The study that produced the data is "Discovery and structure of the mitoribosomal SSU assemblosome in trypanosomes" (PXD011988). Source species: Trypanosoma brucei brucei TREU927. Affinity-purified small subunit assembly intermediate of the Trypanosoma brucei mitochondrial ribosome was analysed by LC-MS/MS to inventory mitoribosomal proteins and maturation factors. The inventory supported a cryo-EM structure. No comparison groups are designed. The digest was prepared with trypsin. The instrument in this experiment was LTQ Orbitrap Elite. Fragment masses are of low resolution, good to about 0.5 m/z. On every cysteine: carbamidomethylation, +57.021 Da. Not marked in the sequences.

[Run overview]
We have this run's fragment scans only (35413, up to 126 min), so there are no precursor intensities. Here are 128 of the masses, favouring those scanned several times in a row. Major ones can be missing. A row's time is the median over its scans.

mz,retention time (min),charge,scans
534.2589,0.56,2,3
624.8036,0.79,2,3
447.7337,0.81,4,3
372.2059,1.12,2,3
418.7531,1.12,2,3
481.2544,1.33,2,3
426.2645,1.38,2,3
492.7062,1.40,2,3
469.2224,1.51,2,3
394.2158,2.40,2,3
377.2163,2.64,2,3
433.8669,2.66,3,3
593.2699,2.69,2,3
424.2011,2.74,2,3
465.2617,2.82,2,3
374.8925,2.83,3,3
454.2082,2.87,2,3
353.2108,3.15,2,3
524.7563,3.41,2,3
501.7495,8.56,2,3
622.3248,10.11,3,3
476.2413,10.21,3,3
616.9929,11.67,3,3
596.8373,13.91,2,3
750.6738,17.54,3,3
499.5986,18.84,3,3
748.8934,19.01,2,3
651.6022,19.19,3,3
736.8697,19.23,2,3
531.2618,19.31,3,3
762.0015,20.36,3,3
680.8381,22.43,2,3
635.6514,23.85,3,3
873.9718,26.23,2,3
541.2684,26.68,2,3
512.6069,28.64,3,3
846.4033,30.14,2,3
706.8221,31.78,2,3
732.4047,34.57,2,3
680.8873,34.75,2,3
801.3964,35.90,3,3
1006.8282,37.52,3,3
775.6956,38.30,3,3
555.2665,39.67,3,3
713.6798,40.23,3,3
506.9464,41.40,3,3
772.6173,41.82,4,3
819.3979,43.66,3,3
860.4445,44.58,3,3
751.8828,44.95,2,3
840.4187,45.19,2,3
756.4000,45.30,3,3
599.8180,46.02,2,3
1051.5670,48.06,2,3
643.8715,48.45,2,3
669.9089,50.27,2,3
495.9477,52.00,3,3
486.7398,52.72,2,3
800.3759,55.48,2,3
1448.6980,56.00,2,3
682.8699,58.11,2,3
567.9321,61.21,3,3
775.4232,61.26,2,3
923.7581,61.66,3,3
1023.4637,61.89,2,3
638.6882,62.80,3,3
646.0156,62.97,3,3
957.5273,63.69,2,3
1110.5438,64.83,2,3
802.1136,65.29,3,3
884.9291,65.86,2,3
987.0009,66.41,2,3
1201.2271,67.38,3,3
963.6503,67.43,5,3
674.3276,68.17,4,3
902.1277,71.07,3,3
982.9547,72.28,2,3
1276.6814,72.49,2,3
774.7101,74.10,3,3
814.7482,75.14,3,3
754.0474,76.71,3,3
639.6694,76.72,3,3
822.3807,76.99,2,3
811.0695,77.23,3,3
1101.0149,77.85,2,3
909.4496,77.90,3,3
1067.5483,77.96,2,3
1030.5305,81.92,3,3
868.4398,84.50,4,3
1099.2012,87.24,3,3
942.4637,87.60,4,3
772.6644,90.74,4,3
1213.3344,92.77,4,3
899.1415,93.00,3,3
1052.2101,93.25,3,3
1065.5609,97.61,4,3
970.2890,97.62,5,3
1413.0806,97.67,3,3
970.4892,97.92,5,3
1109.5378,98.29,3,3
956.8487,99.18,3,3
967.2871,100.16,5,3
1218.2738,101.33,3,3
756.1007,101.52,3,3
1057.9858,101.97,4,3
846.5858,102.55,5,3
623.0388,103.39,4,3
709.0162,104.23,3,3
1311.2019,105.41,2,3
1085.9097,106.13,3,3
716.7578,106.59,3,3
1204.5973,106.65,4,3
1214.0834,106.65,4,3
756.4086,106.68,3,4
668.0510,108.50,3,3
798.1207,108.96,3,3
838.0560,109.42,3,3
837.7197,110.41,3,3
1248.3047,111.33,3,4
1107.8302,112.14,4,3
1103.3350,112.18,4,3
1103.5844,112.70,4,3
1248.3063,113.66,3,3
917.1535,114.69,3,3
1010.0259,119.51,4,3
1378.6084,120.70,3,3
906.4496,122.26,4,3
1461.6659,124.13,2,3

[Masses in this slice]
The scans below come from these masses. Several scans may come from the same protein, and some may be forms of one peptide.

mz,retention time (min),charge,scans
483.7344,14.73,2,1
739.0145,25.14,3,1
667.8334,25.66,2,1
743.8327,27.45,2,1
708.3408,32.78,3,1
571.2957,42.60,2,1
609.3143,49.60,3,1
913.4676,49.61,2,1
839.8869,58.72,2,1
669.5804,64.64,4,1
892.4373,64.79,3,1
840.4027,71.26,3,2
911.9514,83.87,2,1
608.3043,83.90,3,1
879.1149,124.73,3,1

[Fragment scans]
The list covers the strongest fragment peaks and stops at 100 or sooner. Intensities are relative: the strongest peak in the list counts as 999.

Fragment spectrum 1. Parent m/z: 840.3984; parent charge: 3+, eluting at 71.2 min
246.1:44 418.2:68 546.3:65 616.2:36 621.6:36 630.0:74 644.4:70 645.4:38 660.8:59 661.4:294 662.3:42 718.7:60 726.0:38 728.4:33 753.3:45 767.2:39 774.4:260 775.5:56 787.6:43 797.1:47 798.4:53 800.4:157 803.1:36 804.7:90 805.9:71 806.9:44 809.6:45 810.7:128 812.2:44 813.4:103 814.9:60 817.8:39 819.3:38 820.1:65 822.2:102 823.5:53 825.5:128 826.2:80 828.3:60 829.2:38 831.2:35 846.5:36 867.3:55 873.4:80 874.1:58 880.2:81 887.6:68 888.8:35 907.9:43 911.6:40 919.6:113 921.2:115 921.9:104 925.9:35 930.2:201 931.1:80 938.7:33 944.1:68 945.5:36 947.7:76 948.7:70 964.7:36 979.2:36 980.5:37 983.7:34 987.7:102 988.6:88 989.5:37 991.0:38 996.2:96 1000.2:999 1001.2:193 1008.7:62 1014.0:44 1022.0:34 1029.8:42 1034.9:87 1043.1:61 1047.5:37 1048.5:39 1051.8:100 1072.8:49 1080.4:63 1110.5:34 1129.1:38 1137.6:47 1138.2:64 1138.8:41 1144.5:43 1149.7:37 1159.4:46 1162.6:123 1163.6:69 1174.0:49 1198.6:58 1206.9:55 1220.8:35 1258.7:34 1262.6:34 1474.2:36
Annotation: y6 (661.4), y7 (774.4), b16++ (930.2), y10 (1162.6), b16-H2O++ (921.2), b17++ (987.7), b18++ (1051.8), b15++ (873.4), b11++ (630.0), y10 isotope (1163.6), y8 (887.6), y4 (418.2), y5 (546.3), y7 isotope (775.5), b20++ (1137.6), y2 (246.1), y6 isotope (662.3), y9 (1047.5), b7 (846.5), b8 (945.5), b11 (1258.7)
Peptide call: FAHLYVDVNQAVDCLLDQGDAR (90%)

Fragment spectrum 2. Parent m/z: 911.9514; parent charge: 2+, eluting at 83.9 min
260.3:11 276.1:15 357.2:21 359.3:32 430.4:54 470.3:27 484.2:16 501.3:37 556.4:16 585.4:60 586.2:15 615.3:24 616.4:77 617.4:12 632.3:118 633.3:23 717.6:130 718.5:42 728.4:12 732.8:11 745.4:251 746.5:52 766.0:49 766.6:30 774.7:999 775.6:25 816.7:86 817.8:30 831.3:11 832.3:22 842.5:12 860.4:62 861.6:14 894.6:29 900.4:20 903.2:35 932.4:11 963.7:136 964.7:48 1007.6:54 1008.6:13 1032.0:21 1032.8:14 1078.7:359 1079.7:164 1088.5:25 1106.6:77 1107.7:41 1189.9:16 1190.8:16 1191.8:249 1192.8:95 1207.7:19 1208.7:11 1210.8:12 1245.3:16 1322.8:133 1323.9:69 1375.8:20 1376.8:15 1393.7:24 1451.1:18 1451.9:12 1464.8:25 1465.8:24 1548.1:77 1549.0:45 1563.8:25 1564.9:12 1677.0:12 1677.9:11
Annotation: y13++ (774.7), y9 (1078.7), b6 (745.4), y10 (1191.8), y9 isotope (1079.7), y8 (963.7), y11 (1322.8), y6 (717.6), b5 (632.3), y10 isotope (1192.8), y7 (816.7), y13 (1548.1), y5 (616.4), b9 (1106.6), y11 isotope (1323.9), b7 (860.4), b8 (1007.6), y4 (430.4), b6 isotope (746.5), y8 isotope (964.7), y13 isotope (1549.0), y6 isotope (718.5), b9 isotope (1107.7), b4 (501.3), parent-H2O++ (903.2), y3 (359.3), y7 isotope (817.8), b9-H2O (1088.5), b13 (1563.8), b12 (1464.8), b11 (1393.7), b12 isotope (1465.8), b5-NH3 (615.3), b5 isotope (633.3), b7 isotope (861.6), b8 isotope (1008.6), b13 isotope (1564.9), b6-NH3 (728.4), y5 isotope (617.4)
Peptide call: CDPQMLDFVTWAVLK (90%)

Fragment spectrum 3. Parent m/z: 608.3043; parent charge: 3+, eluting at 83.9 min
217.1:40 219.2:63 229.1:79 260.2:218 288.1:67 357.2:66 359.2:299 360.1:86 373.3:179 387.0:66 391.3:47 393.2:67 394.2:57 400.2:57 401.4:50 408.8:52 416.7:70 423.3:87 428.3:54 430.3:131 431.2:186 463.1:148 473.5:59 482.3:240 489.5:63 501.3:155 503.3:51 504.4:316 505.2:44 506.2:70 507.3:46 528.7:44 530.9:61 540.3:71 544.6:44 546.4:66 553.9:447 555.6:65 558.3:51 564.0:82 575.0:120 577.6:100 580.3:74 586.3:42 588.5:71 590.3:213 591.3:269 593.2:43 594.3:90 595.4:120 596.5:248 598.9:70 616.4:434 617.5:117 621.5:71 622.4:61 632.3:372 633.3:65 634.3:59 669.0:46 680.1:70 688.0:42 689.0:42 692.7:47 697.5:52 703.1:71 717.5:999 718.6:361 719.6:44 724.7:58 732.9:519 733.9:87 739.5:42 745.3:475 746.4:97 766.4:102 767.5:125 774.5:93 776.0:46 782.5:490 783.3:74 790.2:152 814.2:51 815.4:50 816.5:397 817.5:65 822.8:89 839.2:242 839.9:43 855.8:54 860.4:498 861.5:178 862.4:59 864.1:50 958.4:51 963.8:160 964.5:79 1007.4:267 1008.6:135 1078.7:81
The same neutral mass as scan 2, at another charge and at about the same time. Shared peaks include that scan's b7, b8, y4, y5, y6, y7, y9 and y13++.
Annotation: y6 (717.5), b12++ (732.9), b7 (860.4), b13++ (782.5), b6 (745.3), b9++ (553.9), y5 (616.4), y7 (816.5), b5 (632.3), y6 isotope (718.6), b8++ (504.4), y3 or y6++ (359.2), b8 (1007.4), y10++ (596.5), b14++ (839.2), y8++ (482.3), y2 (260.2), b6++ or b3 (373.3), b7 isotope (861.5), b4 (501.3), b8 isotope (1008.6), y4 (430.3), b10-H2O++ (595.4), y5 isotope (617.5), b6 isotope (746.4), y13++ (774.5), y9 (1078.7), b5 isotope (633.3), y7 isotope (817.5), y7++ (408.8)
Peptide call: CDPQMLDFVTWAVLK (90%)

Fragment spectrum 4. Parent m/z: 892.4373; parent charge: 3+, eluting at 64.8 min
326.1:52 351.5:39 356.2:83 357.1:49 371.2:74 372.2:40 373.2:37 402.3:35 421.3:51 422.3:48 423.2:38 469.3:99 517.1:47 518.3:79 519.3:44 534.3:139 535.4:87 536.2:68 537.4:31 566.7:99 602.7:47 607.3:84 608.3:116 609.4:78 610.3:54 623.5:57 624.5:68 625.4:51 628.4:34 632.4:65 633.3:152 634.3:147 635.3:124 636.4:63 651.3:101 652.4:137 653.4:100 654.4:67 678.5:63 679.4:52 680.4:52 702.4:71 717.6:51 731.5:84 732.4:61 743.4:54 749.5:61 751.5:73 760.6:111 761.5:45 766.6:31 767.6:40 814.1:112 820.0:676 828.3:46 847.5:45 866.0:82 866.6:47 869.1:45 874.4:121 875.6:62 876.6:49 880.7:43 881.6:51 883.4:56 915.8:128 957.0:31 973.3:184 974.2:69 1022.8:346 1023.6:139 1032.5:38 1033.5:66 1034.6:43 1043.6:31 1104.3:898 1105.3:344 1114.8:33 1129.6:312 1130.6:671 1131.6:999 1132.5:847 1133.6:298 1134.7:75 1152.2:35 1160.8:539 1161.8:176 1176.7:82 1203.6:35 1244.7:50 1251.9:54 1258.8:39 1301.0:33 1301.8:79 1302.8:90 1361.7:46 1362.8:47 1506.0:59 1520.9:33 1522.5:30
Against scan 1, the neutral mass is about 156.12 Da heavier. The peaks in common include that scan's b11. Shifted by that mass: scan 1's y2 to 402.3 (y3 here), y5 to 702.4 (y6 here), y8 to 1043.6 (y9 here), y9 to 1203.6 (y10 here).
Annotation: y19++ (1104.3), y21+++ (820.0), y20++ (1160.8), y18++ (1022.8), y17++ (973.3), y16++ (915.8), y11-NH3++ or y11-H2O++ (651.3), b4 (469.3), b6 (731.5), b3 (356.2), y15++ (866.0), y6 (702.4), b5 (632.4), b11 (1258.8), y3 (402.3), y10 (1203.6), y9 (1043.6)
Peptide call: FAHLYVDVNQAVDCLLDQGDARR (99%)

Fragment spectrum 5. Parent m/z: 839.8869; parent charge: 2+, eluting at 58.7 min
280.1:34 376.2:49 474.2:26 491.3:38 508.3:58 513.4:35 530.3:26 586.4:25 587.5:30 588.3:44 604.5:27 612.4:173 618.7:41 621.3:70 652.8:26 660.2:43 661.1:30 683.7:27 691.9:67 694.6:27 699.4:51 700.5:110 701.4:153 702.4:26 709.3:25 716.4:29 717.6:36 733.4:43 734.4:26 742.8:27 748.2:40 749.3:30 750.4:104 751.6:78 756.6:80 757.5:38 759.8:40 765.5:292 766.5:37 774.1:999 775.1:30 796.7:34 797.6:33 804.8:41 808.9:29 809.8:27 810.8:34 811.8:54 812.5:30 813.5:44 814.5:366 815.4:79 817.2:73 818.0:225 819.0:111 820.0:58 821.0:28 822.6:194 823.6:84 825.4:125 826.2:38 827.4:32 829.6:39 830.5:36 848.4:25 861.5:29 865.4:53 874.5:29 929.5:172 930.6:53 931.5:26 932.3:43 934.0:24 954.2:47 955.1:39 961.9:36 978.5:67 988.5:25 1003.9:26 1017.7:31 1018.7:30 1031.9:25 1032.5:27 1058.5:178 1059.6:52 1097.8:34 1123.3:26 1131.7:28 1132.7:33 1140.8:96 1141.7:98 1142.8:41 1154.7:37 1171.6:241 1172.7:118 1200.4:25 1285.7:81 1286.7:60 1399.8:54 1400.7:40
Annotation: b13++ (774.1), b7 (814.5), b10 (1171.6), b9 (1058.5), b8 (929.5), b6 (701.4), b10 isotope (1172.7), b12++ (700.5), y6 (750.4), b11 (1285.7), b7 isotope (815.4), y5 (621.3), y8 (978.5), b11 isotope (1286.7), y4 (508.3), b12 (1399.8), b8 isotope (930.6), y7 (865.4), b9 isotope (1059.6), y3-H2O (376.2), b5 (588.3), y6-NH3 (733.4), b12 isotope (1400.7), y4-NH3 (491.3), y2 (280.1), y6-NH3 isotope (734.4), b6 isotope (702.4), y7-NH3 (848.4)
Peptide call: RSNDDLLDELNNFN (99%)

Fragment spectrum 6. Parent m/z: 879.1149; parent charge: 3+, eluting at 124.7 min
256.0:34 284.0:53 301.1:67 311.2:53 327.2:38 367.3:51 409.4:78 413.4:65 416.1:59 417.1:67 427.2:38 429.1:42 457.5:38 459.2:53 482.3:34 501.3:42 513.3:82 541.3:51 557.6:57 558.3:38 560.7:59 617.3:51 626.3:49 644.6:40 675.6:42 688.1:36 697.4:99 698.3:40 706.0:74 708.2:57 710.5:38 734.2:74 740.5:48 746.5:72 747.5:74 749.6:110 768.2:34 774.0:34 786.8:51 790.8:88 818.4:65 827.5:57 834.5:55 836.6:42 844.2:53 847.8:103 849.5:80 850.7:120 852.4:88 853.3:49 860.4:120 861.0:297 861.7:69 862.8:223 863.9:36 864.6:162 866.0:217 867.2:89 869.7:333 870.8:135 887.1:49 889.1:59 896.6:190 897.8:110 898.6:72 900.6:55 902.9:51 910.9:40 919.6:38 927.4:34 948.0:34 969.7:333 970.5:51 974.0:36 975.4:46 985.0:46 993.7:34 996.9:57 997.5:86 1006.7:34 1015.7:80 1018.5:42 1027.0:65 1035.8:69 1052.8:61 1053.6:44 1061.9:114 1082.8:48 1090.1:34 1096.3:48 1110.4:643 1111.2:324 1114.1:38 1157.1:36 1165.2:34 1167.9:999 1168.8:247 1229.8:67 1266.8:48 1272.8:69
Annotation: y21++ (1167.9), y20++ (1110.4), y17++ (969.7), y15++ (864.6), y19++ (1061.9), b6 (697.4), y14++ (790.8), b4 (513.3), b3 (416.1), b6 isotope (698.3)
Peptide call: NWDPAIPLFLDDVDEQGRPAPLR with an M+1 precursor (40%); IGKTIAIDEPLPDEVMGLVMSQEK with a sodium ion in place of a proton (+21.982 Da) (unlocalised) (10%)
Different peptides fit this precursor.

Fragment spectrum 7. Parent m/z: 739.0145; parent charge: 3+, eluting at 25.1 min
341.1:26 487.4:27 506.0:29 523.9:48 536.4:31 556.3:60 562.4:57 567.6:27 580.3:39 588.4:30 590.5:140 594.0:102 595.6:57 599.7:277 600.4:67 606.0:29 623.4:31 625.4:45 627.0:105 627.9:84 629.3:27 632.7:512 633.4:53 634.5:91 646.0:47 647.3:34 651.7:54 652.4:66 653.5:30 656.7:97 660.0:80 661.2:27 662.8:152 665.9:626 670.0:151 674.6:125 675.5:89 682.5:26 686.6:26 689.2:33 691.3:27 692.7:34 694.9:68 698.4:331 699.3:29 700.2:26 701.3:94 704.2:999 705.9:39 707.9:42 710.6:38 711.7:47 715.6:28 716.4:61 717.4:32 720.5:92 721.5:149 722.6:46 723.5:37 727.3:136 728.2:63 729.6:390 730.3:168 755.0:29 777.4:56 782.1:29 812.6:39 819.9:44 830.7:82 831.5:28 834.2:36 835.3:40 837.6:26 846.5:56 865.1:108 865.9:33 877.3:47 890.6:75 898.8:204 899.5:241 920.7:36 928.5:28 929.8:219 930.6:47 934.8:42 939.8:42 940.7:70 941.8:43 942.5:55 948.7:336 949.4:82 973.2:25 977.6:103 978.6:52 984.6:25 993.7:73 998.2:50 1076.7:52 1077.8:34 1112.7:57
Annotation: b19+++ (704.2), b18+++ (665.9), b17+++ (632.7), b17++ (948.7), b16+++ (599.7), y17++ (929.8), b16++ (898.8), y18+++ (662.8), y16++ (865.1), y19+++ (701.3), b15++ (830.7), y5 (556.3), y8 (942.5)
Peptide call: NDKEEVMVSAGIDRDHVVDS (99%)

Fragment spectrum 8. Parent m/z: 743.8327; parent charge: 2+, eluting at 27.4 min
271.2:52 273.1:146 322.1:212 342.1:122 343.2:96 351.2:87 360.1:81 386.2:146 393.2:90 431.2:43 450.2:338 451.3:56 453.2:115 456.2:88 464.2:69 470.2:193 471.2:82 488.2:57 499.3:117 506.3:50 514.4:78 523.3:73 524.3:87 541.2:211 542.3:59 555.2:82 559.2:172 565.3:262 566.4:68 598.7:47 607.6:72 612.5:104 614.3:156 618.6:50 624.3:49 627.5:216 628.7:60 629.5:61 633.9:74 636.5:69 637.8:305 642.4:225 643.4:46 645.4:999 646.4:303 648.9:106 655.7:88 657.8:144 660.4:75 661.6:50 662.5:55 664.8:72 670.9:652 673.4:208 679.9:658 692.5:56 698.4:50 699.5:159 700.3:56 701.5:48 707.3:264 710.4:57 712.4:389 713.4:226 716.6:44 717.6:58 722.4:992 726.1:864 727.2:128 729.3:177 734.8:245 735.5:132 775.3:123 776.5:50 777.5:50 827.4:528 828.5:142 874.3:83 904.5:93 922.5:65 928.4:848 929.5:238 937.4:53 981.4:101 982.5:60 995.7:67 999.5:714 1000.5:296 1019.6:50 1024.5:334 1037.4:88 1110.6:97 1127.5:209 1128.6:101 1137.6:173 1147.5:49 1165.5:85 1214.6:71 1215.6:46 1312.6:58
Annotation: y8 (928.4), y9 (999.5), y13++ (679.9), y13-H2O++ (670.9), y7 (827.4), y6 (712.4), y4 (450.2), y9 isotope (1000.5), y5 (565.3), parent-H2O++ (734.8), y8 isotope (929.5), y6 isotope (713.4), y2 (322.1), b7-H2O (541.2), y10 (1127.5), b6-H2O (470.2), b7 (559.2), b4 (273.1), y7 isotope (828.5), b9 (775.3), b5-H2O (342.1), y10 isotope (1128.6), y9-H2O (981.4), b10-H2O (904.5), y3 (393.2), b11 (1037.4), b13 (1165.5), b5 (360.1), b8 (660.4), y11 (1214.6), y12++ (636.5), y5 isotope (566.4), b10 (922.5), b14 (1312.6), b6 (488.2), y4 isotope (451.3), b13-H2O (1147.5), y11 isotope (1215.6)
Peptide call: GASGSQATDFDGAFR (99%)

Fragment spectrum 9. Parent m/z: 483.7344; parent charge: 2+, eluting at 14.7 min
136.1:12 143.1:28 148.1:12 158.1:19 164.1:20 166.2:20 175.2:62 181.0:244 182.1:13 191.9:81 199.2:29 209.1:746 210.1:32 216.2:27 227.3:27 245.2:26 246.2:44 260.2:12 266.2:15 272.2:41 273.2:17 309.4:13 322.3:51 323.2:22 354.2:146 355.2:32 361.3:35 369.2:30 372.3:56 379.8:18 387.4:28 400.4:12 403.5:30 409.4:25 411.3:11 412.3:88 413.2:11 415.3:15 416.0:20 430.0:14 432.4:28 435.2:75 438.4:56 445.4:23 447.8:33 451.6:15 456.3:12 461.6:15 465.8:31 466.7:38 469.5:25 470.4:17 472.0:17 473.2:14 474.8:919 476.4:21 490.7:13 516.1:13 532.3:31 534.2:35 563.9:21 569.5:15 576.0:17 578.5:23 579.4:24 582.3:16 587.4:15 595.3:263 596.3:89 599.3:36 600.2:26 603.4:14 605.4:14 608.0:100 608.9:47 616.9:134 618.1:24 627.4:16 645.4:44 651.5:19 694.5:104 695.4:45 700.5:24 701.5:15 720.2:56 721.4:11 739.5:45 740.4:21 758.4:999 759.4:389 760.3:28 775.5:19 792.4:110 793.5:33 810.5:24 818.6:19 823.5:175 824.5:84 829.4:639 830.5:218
Annotation: y5 (758.4), parent-H2O++ (474.8), b2 (209.1), y6 (829.4), y5 isotope (759.4), y4 (595.3), a2 (181.0), y6 isotope (830.5), b3-H2O (354.2), b6 (792.4), y4 isotope (596.3), y1 (175.2), b3 (372.3), y2 (322.3), b5 (645.4), b6 isotope (793.5), b4 (532.3)
Peptide call: HAYCLFR (99%)

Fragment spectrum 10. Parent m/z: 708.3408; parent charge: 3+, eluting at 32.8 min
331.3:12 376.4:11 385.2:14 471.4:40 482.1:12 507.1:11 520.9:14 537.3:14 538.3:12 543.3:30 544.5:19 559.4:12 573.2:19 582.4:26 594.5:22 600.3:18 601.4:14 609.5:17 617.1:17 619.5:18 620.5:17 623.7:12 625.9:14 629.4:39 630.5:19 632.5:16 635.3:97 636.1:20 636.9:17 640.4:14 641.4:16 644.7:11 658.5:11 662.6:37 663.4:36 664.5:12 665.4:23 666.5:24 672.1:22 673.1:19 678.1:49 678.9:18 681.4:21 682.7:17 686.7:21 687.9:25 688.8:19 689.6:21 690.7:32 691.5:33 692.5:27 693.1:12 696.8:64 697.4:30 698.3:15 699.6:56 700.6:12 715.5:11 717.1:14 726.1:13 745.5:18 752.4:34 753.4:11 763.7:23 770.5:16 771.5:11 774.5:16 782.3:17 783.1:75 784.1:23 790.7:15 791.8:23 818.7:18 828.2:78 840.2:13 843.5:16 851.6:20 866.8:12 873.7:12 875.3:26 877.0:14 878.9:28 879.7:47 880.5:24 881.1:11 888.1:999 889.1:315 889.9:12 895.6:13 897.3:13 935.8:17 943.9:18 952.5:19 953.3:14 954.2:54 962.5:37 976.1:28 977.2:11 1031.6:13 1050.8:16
Annotation: no ion series assigned
Peptide call: unassigned

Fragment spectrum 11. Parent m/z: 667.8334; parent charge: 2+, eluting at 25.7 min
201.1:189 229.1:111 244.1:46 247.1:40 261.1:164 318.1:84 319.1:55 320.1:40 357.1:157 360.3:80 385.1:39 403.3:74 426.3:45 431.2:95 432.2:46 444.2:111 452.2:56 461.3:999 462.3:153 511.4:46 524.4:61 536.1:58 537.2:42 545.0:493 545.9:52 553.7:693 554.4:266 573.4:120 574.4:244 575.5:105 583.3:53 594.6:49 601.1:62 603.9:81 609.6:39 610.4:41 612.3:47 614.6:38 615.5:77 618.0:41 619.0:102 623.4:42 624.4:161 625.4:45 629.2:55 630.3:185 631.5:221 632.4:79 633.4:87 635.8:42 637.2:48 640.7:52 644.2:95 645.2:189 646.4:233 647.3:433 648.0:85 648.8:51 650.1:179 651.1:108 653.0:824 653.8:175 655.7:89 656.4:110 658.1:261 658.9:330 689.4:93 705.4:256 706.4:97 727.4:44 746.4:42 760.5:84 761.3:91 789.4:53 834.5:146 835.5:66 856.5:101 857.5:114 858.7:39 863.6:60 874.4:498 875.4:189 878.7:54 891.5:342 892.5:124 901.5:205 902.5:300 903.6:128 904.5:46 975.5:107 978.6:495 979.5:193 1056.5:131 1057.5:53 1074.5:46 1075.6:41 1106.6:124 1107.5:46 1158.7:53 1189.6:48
Annotation: y4 (461.3), y10++ (553.7), b8 (874.4), y9 (978.6), y10-H2O++ (545.0), y8 (891.5), parent-H2O++ (658.9), y6 (705.4), y5 (574.4), y9 isotope (979.5), b8 isotope (875.4), a2 (201.1), b6 (630.3), y2 (261.1), b3 (357.1), y4 isotope (462.3), y7 (834.5), b10-H2O (1056.5), y8 isotope (892.5), y10 (1106.6), b8-NH3 (857.5), b4 (444.2), b2 (229.1), b9 (975.5), y5 isotope (575.5), y6 isotope (706.4), b7 (761.3), y3 (360.3), y7 isotope (835.5), b6-H2O (612.3), y2-NH3 (244.1), b10 (1074.5), y10 isotope (1107.5), b4-H2O (426.3), y11++ (610.4)
Peptide call: DIQSGEMITVNK (99%)

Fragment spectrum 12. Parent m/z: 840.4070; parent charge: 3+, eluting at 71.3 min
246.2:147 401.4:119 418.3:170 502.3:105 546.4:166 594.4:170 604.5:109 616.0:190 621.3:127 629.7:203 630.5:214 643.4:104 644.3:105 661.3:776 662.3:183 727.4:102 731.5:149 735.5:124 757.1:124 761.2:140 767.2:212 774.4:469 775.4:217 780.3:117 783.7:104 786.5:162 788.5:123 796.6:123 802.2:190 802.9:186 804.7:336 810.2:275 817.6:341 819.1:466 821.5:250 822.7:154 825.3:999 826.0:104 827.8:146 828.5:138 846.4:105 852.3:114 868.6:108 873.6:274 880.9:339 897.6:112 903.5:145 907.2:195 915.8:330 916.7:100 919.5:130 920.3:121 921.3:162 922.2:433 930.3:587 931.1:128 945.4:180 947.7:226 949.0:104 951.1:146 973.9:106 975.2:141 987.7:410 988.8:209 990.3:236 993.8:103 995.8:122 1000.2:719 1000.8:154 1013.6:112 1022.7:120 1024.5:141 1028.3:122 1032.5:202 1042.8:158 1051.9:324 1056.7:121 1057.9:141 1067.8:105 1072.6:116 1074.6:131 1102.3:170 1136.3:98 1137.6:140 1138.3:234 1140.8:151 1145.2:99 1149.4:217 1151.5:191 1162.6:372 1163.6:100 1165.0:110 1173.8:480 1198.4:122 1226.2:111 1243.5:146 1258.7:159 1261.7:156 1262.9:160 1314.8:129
Same precursor as scan 1 and at about the same time. The peaks in common include scan 1's b18++, b20++, y2, y4, y5, y6, y7 and y10.
Annotation: y6 (661.3), b16++ (930.3), y7 (774.4), b17++ (987.7), y10 (1162.6), b18++ (1051.9), b15++ (873.6), y7 isotope (775.4), y6 isotope (662.3), b8 (945.4), y4 (418.3), b10++ (594.4), y5 (546.4), b11 (1258.7), y11 (1261.7), b6 (731.5), y2 (246.2), b20++ (1137.6), b7-H2O or y15-H2O++ (828.5), y6-NH3 (644.3), b7 (846.4), y10 isotope (1163.6)
Peptide call: FAHLYVDVNQAVDCLLDQGDAR (99%)

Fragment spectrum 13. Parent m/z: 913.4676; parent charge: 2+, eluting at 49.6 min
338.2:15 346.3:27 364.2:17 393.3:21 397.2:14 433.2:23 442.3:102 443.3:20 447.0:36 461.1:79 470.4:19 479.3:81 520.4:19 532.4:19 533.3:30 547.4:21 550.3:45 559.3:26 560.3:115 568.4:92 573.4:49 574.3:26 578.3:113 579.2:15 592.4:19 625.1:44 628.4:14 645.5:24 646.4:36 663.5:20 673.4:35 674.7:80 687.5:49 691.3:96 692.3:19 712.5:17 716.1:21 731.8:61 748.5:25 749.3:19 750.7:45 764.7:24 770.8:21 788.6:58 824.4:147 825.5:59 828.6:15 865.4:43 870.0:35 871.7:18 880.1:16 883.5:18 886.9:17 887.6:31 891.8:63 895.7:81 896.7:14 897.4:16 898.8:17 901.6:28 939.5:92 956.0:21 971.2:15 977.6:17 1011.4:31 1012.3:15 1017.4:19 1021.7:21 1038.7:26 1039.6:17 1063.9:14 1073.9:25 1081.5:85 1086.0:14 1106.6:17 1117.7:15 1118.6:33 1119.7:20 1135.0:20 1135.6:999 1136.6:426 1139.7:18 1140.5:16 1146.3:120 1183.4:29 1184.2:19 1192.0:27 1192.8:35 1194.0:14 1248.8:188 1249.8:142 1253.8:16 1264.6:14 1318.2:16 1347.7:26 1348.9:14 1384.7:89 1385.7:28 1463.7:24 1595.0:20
Annotation: y10 (1135.6), y10 isotope (1136.6), y11 (1248.8), y7 (824.4), y11 isotope (1249.8), b5-H2O (560.3), b5 (578.3), y4 (442.3), b6 (691.3), y8 (939.5), y10++ (568.4), b12 (1384.7), b4 (479.3), y12++ (674.7), y7 isotope (825.5), y5 (573.4), y6 (687.5), a5 (550.3), y11++ (625.1), b6-H2O (673.4), y15++ (870.0), y10-NH3 (1118.6), b8 (887.6), b12 isotope (1385.7), b3-H2O (346.3), y12 (1347.7), y9 (1038.7), b13-H2O (1463.7), y10-NH3 isotope (1119.7), a6 (663.5), y4 isotope (443.3), b6 isotope (692.3), b10 (1139.7), y9 isotope (1039.6), b10 isotope (1140.5), b5 isotope (579.2), y12 isotope (1348.9)
Peptide call: SYLDVLPVDHNMPIGR (99%)

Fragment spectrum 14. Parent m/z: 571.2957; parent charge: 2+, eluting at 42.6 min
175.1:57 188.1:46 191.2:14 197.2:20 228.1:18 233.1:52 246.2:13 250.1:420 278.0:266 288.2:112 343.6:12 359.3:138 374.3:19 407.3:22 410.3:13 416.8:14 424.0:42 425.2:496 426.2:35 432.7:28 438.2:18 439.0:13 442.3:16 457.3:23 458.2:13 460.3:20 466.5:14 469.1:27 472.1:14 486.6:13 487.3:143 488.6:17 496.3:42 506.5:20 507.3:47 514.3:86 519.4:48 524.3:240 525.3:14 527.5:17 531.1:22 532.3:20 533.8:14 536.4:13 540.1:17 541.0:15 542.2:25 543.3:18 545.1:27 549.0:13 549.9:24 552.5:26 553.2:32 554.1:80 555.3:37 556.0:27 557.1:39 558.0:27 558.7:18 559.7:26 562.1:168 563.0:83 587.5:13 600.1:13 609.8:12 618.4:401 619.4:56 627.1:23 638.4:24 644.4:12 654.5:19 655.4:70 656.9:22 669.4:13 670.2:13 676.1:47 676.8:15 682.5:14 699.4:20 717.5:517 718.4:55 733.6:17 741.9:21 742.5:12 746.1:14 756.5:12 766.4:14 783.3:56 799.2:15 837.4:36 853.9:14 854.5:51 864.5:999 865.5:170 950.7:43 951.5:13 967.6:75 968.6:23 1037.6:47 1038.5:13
Annotation: y7 (864.5), y6 (717.5), b3 (425.2), a2 (250.1), y5 (618.4), b2 (278.0), b4 (524.3), y7 isotope (865.5), parent-H2O++ (562.1), y4 (487.3), y3 (359.3), y2 (288.2), y8++ (514.3), b8 (967.6), b5 (655.4), y1 (175.1), y5 isotope (619.4), y6 isotope (718.4), b7 (854.5), b4-NH3 (507.3), a4 (496.3), b7-NH3 (837.4), b3 isotope (426.2), y7++ (432.7), b5-NH3 (638.4), b8 isotope (968.6), b3-H2O (407.3), y6-H2O (699.4), b4 isotope (525.3)
Peptide call: NYFVMQALR (99%)

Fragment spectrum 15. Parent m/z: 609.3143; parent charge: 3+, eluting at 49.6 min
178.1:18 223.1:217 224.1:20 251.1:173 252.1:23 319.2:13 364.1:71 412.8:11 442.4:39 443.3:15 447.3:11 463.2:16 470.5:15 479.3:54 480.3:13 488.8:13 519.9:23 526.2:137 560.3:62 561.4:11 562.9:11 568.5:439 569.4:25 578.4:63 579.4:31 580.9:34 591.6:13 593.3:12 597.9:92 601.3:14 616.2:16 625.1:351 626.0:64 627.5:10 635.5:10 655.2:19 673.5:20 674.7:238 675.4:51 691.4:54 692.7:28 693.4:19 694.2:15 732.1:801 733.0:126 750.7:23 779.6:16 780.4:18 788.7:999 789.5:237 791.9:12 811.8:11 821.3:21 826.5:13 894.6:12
Same neutral mass as scan 13, at another charge and at about the same time. Recurring here: that scan's b4, b5, b6, y4, y10++, y11++ and y12++.
Annotation: y14++ (788.7), y13++ (732.1), y10++ (568.5), y11++ (625.1), y12++ (674.7), a2 (223.1), b2 (251.1), y14+++ (526.2), b3 (364.1), b5 (578.4), b5-H2O (560.3), b6 (691.4), b4 (479.3), y4 (442.4), b5 isotope (579.4), y9++ (519.9), y4 isotope (443.3), b4 isotope (480.3), b5-H2O isotope (561.4)
Peptide call: SYLDVLPVDHNMPIGR (99%)

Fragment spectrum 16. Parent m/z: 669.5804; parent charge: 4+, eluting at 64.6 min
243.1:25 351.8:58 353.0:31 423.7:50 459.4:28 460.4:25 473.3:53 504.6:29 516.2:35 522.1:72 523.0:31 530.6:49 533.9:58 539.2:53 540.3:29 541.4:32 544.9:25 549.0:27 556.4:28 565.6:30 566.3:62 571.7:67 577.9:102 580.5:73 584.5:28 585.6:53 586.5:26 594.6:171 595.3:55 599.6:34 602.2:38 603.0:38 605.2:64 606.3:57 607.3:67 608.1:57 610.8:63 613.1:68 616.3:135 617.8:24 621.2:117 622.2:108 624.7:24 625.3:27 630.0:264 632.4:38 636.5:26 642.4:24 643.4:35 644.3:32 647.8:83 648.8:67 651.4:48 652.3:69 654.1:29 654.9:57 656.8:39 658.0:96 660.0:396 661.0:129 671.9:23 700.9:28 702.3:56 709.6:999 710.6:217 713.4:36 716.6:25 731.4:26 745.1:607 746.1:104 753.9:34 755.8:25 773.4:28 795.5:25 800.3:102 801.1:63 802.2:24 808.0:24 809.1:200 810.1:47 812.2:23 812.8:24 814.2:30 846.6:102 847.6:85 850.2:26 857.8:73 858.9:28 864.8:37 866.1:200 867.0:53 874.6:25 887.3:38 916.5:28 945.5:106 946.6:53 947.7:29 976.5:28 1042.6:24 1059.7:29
The same neutral mass as scan 4, in a different charge state and at about the same time. The peaks in common include scan 4's b5, b6, y6 and y15++.
Annotation: y12++ (709.6), y13++ (745.1), y11++ (660.0), b11++ (630.0), y14++ (809.1), y15++ (866.1), b10++ (594.6), b11-H2O++ or b11-NH3++ (621.2), b8 (945.5), y15+++ (577.9), b7 (846.6), y6 (702.3), b8 isotope (946.6), b5 (632.4), b6 (731.4)
Peptide call: FAHLYVDVNQAVDCLLDQGDARR (99%)

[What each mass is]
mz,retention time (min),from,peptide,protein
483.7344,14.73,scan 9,HAYCLFR,SET domain-containing protein (Q38DP6)
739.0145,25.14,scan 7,NDKEEVMVSAGIDRDHVVDS,SET domain-containing protein (Q38DP6)
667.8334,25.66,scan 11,DIQSGEMITVNK,SET domain-containing protein (Q38DP6)
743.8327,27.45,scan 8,GASGSQATDFDGAFR,SET domain-containing protein (Q38DP6)
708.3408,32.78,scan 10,unassigned,-
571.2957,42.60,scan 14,NYFVMQALR,SET domain-containing protein (Q38DP6)
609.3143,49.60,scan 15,SYLDVLPVDHNMPIGR,SET domain-containing protein (Q38DP6)
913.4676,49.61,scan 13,SYLDVLPVDHNMPIGR,SET domain-containing protein (Q38DP6)
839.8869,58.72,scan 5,RSNDDLLDELNNFN,Tb06.2N9.620
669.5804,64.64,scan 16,FAHLYVDVNQAVDCLLDQGDARR,Tb06.2N9.620
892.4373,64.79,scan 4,FAHLYVDVNQAVDCLLDQGDARR,Tb06.2N9.620
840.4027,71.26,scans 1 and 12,FAHLYVDVNQAVDCLLDQGDAR,Tb06.2N9.620
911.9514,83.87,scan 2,CDPQMLDFVTWAVLK,SET domain-containing protein (Q38DP6)
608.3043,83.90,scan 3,CDPQMLDFVTWAVLK,SET domain-containing protein (Q38DP6)
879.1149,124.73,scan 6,NWDPAIPLFLDDVDEQGRPAPLR with an M+1 precursor (only a guess),"Uncharacterized protein (Q385V2), if the peptide is right"

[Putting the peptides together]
- Scans 1, 4, 5, 12 and 16: 3 peptides of AAA+ ATPase domain-containing protein (Tb06.2N9.620, Q584X8). These scans cover residues 358-380 and 457-470 of its 470 residues.
- Scans 2, 3, 7, 8, 9, 11, 13, 14 and 15: 7 peptides of SET domain-containing protein (Tb09.211.2600, Q38DP6). These scans cover residues 8-22, 113-128, 148-169, 246-266 and 291-310 of its 310 residues.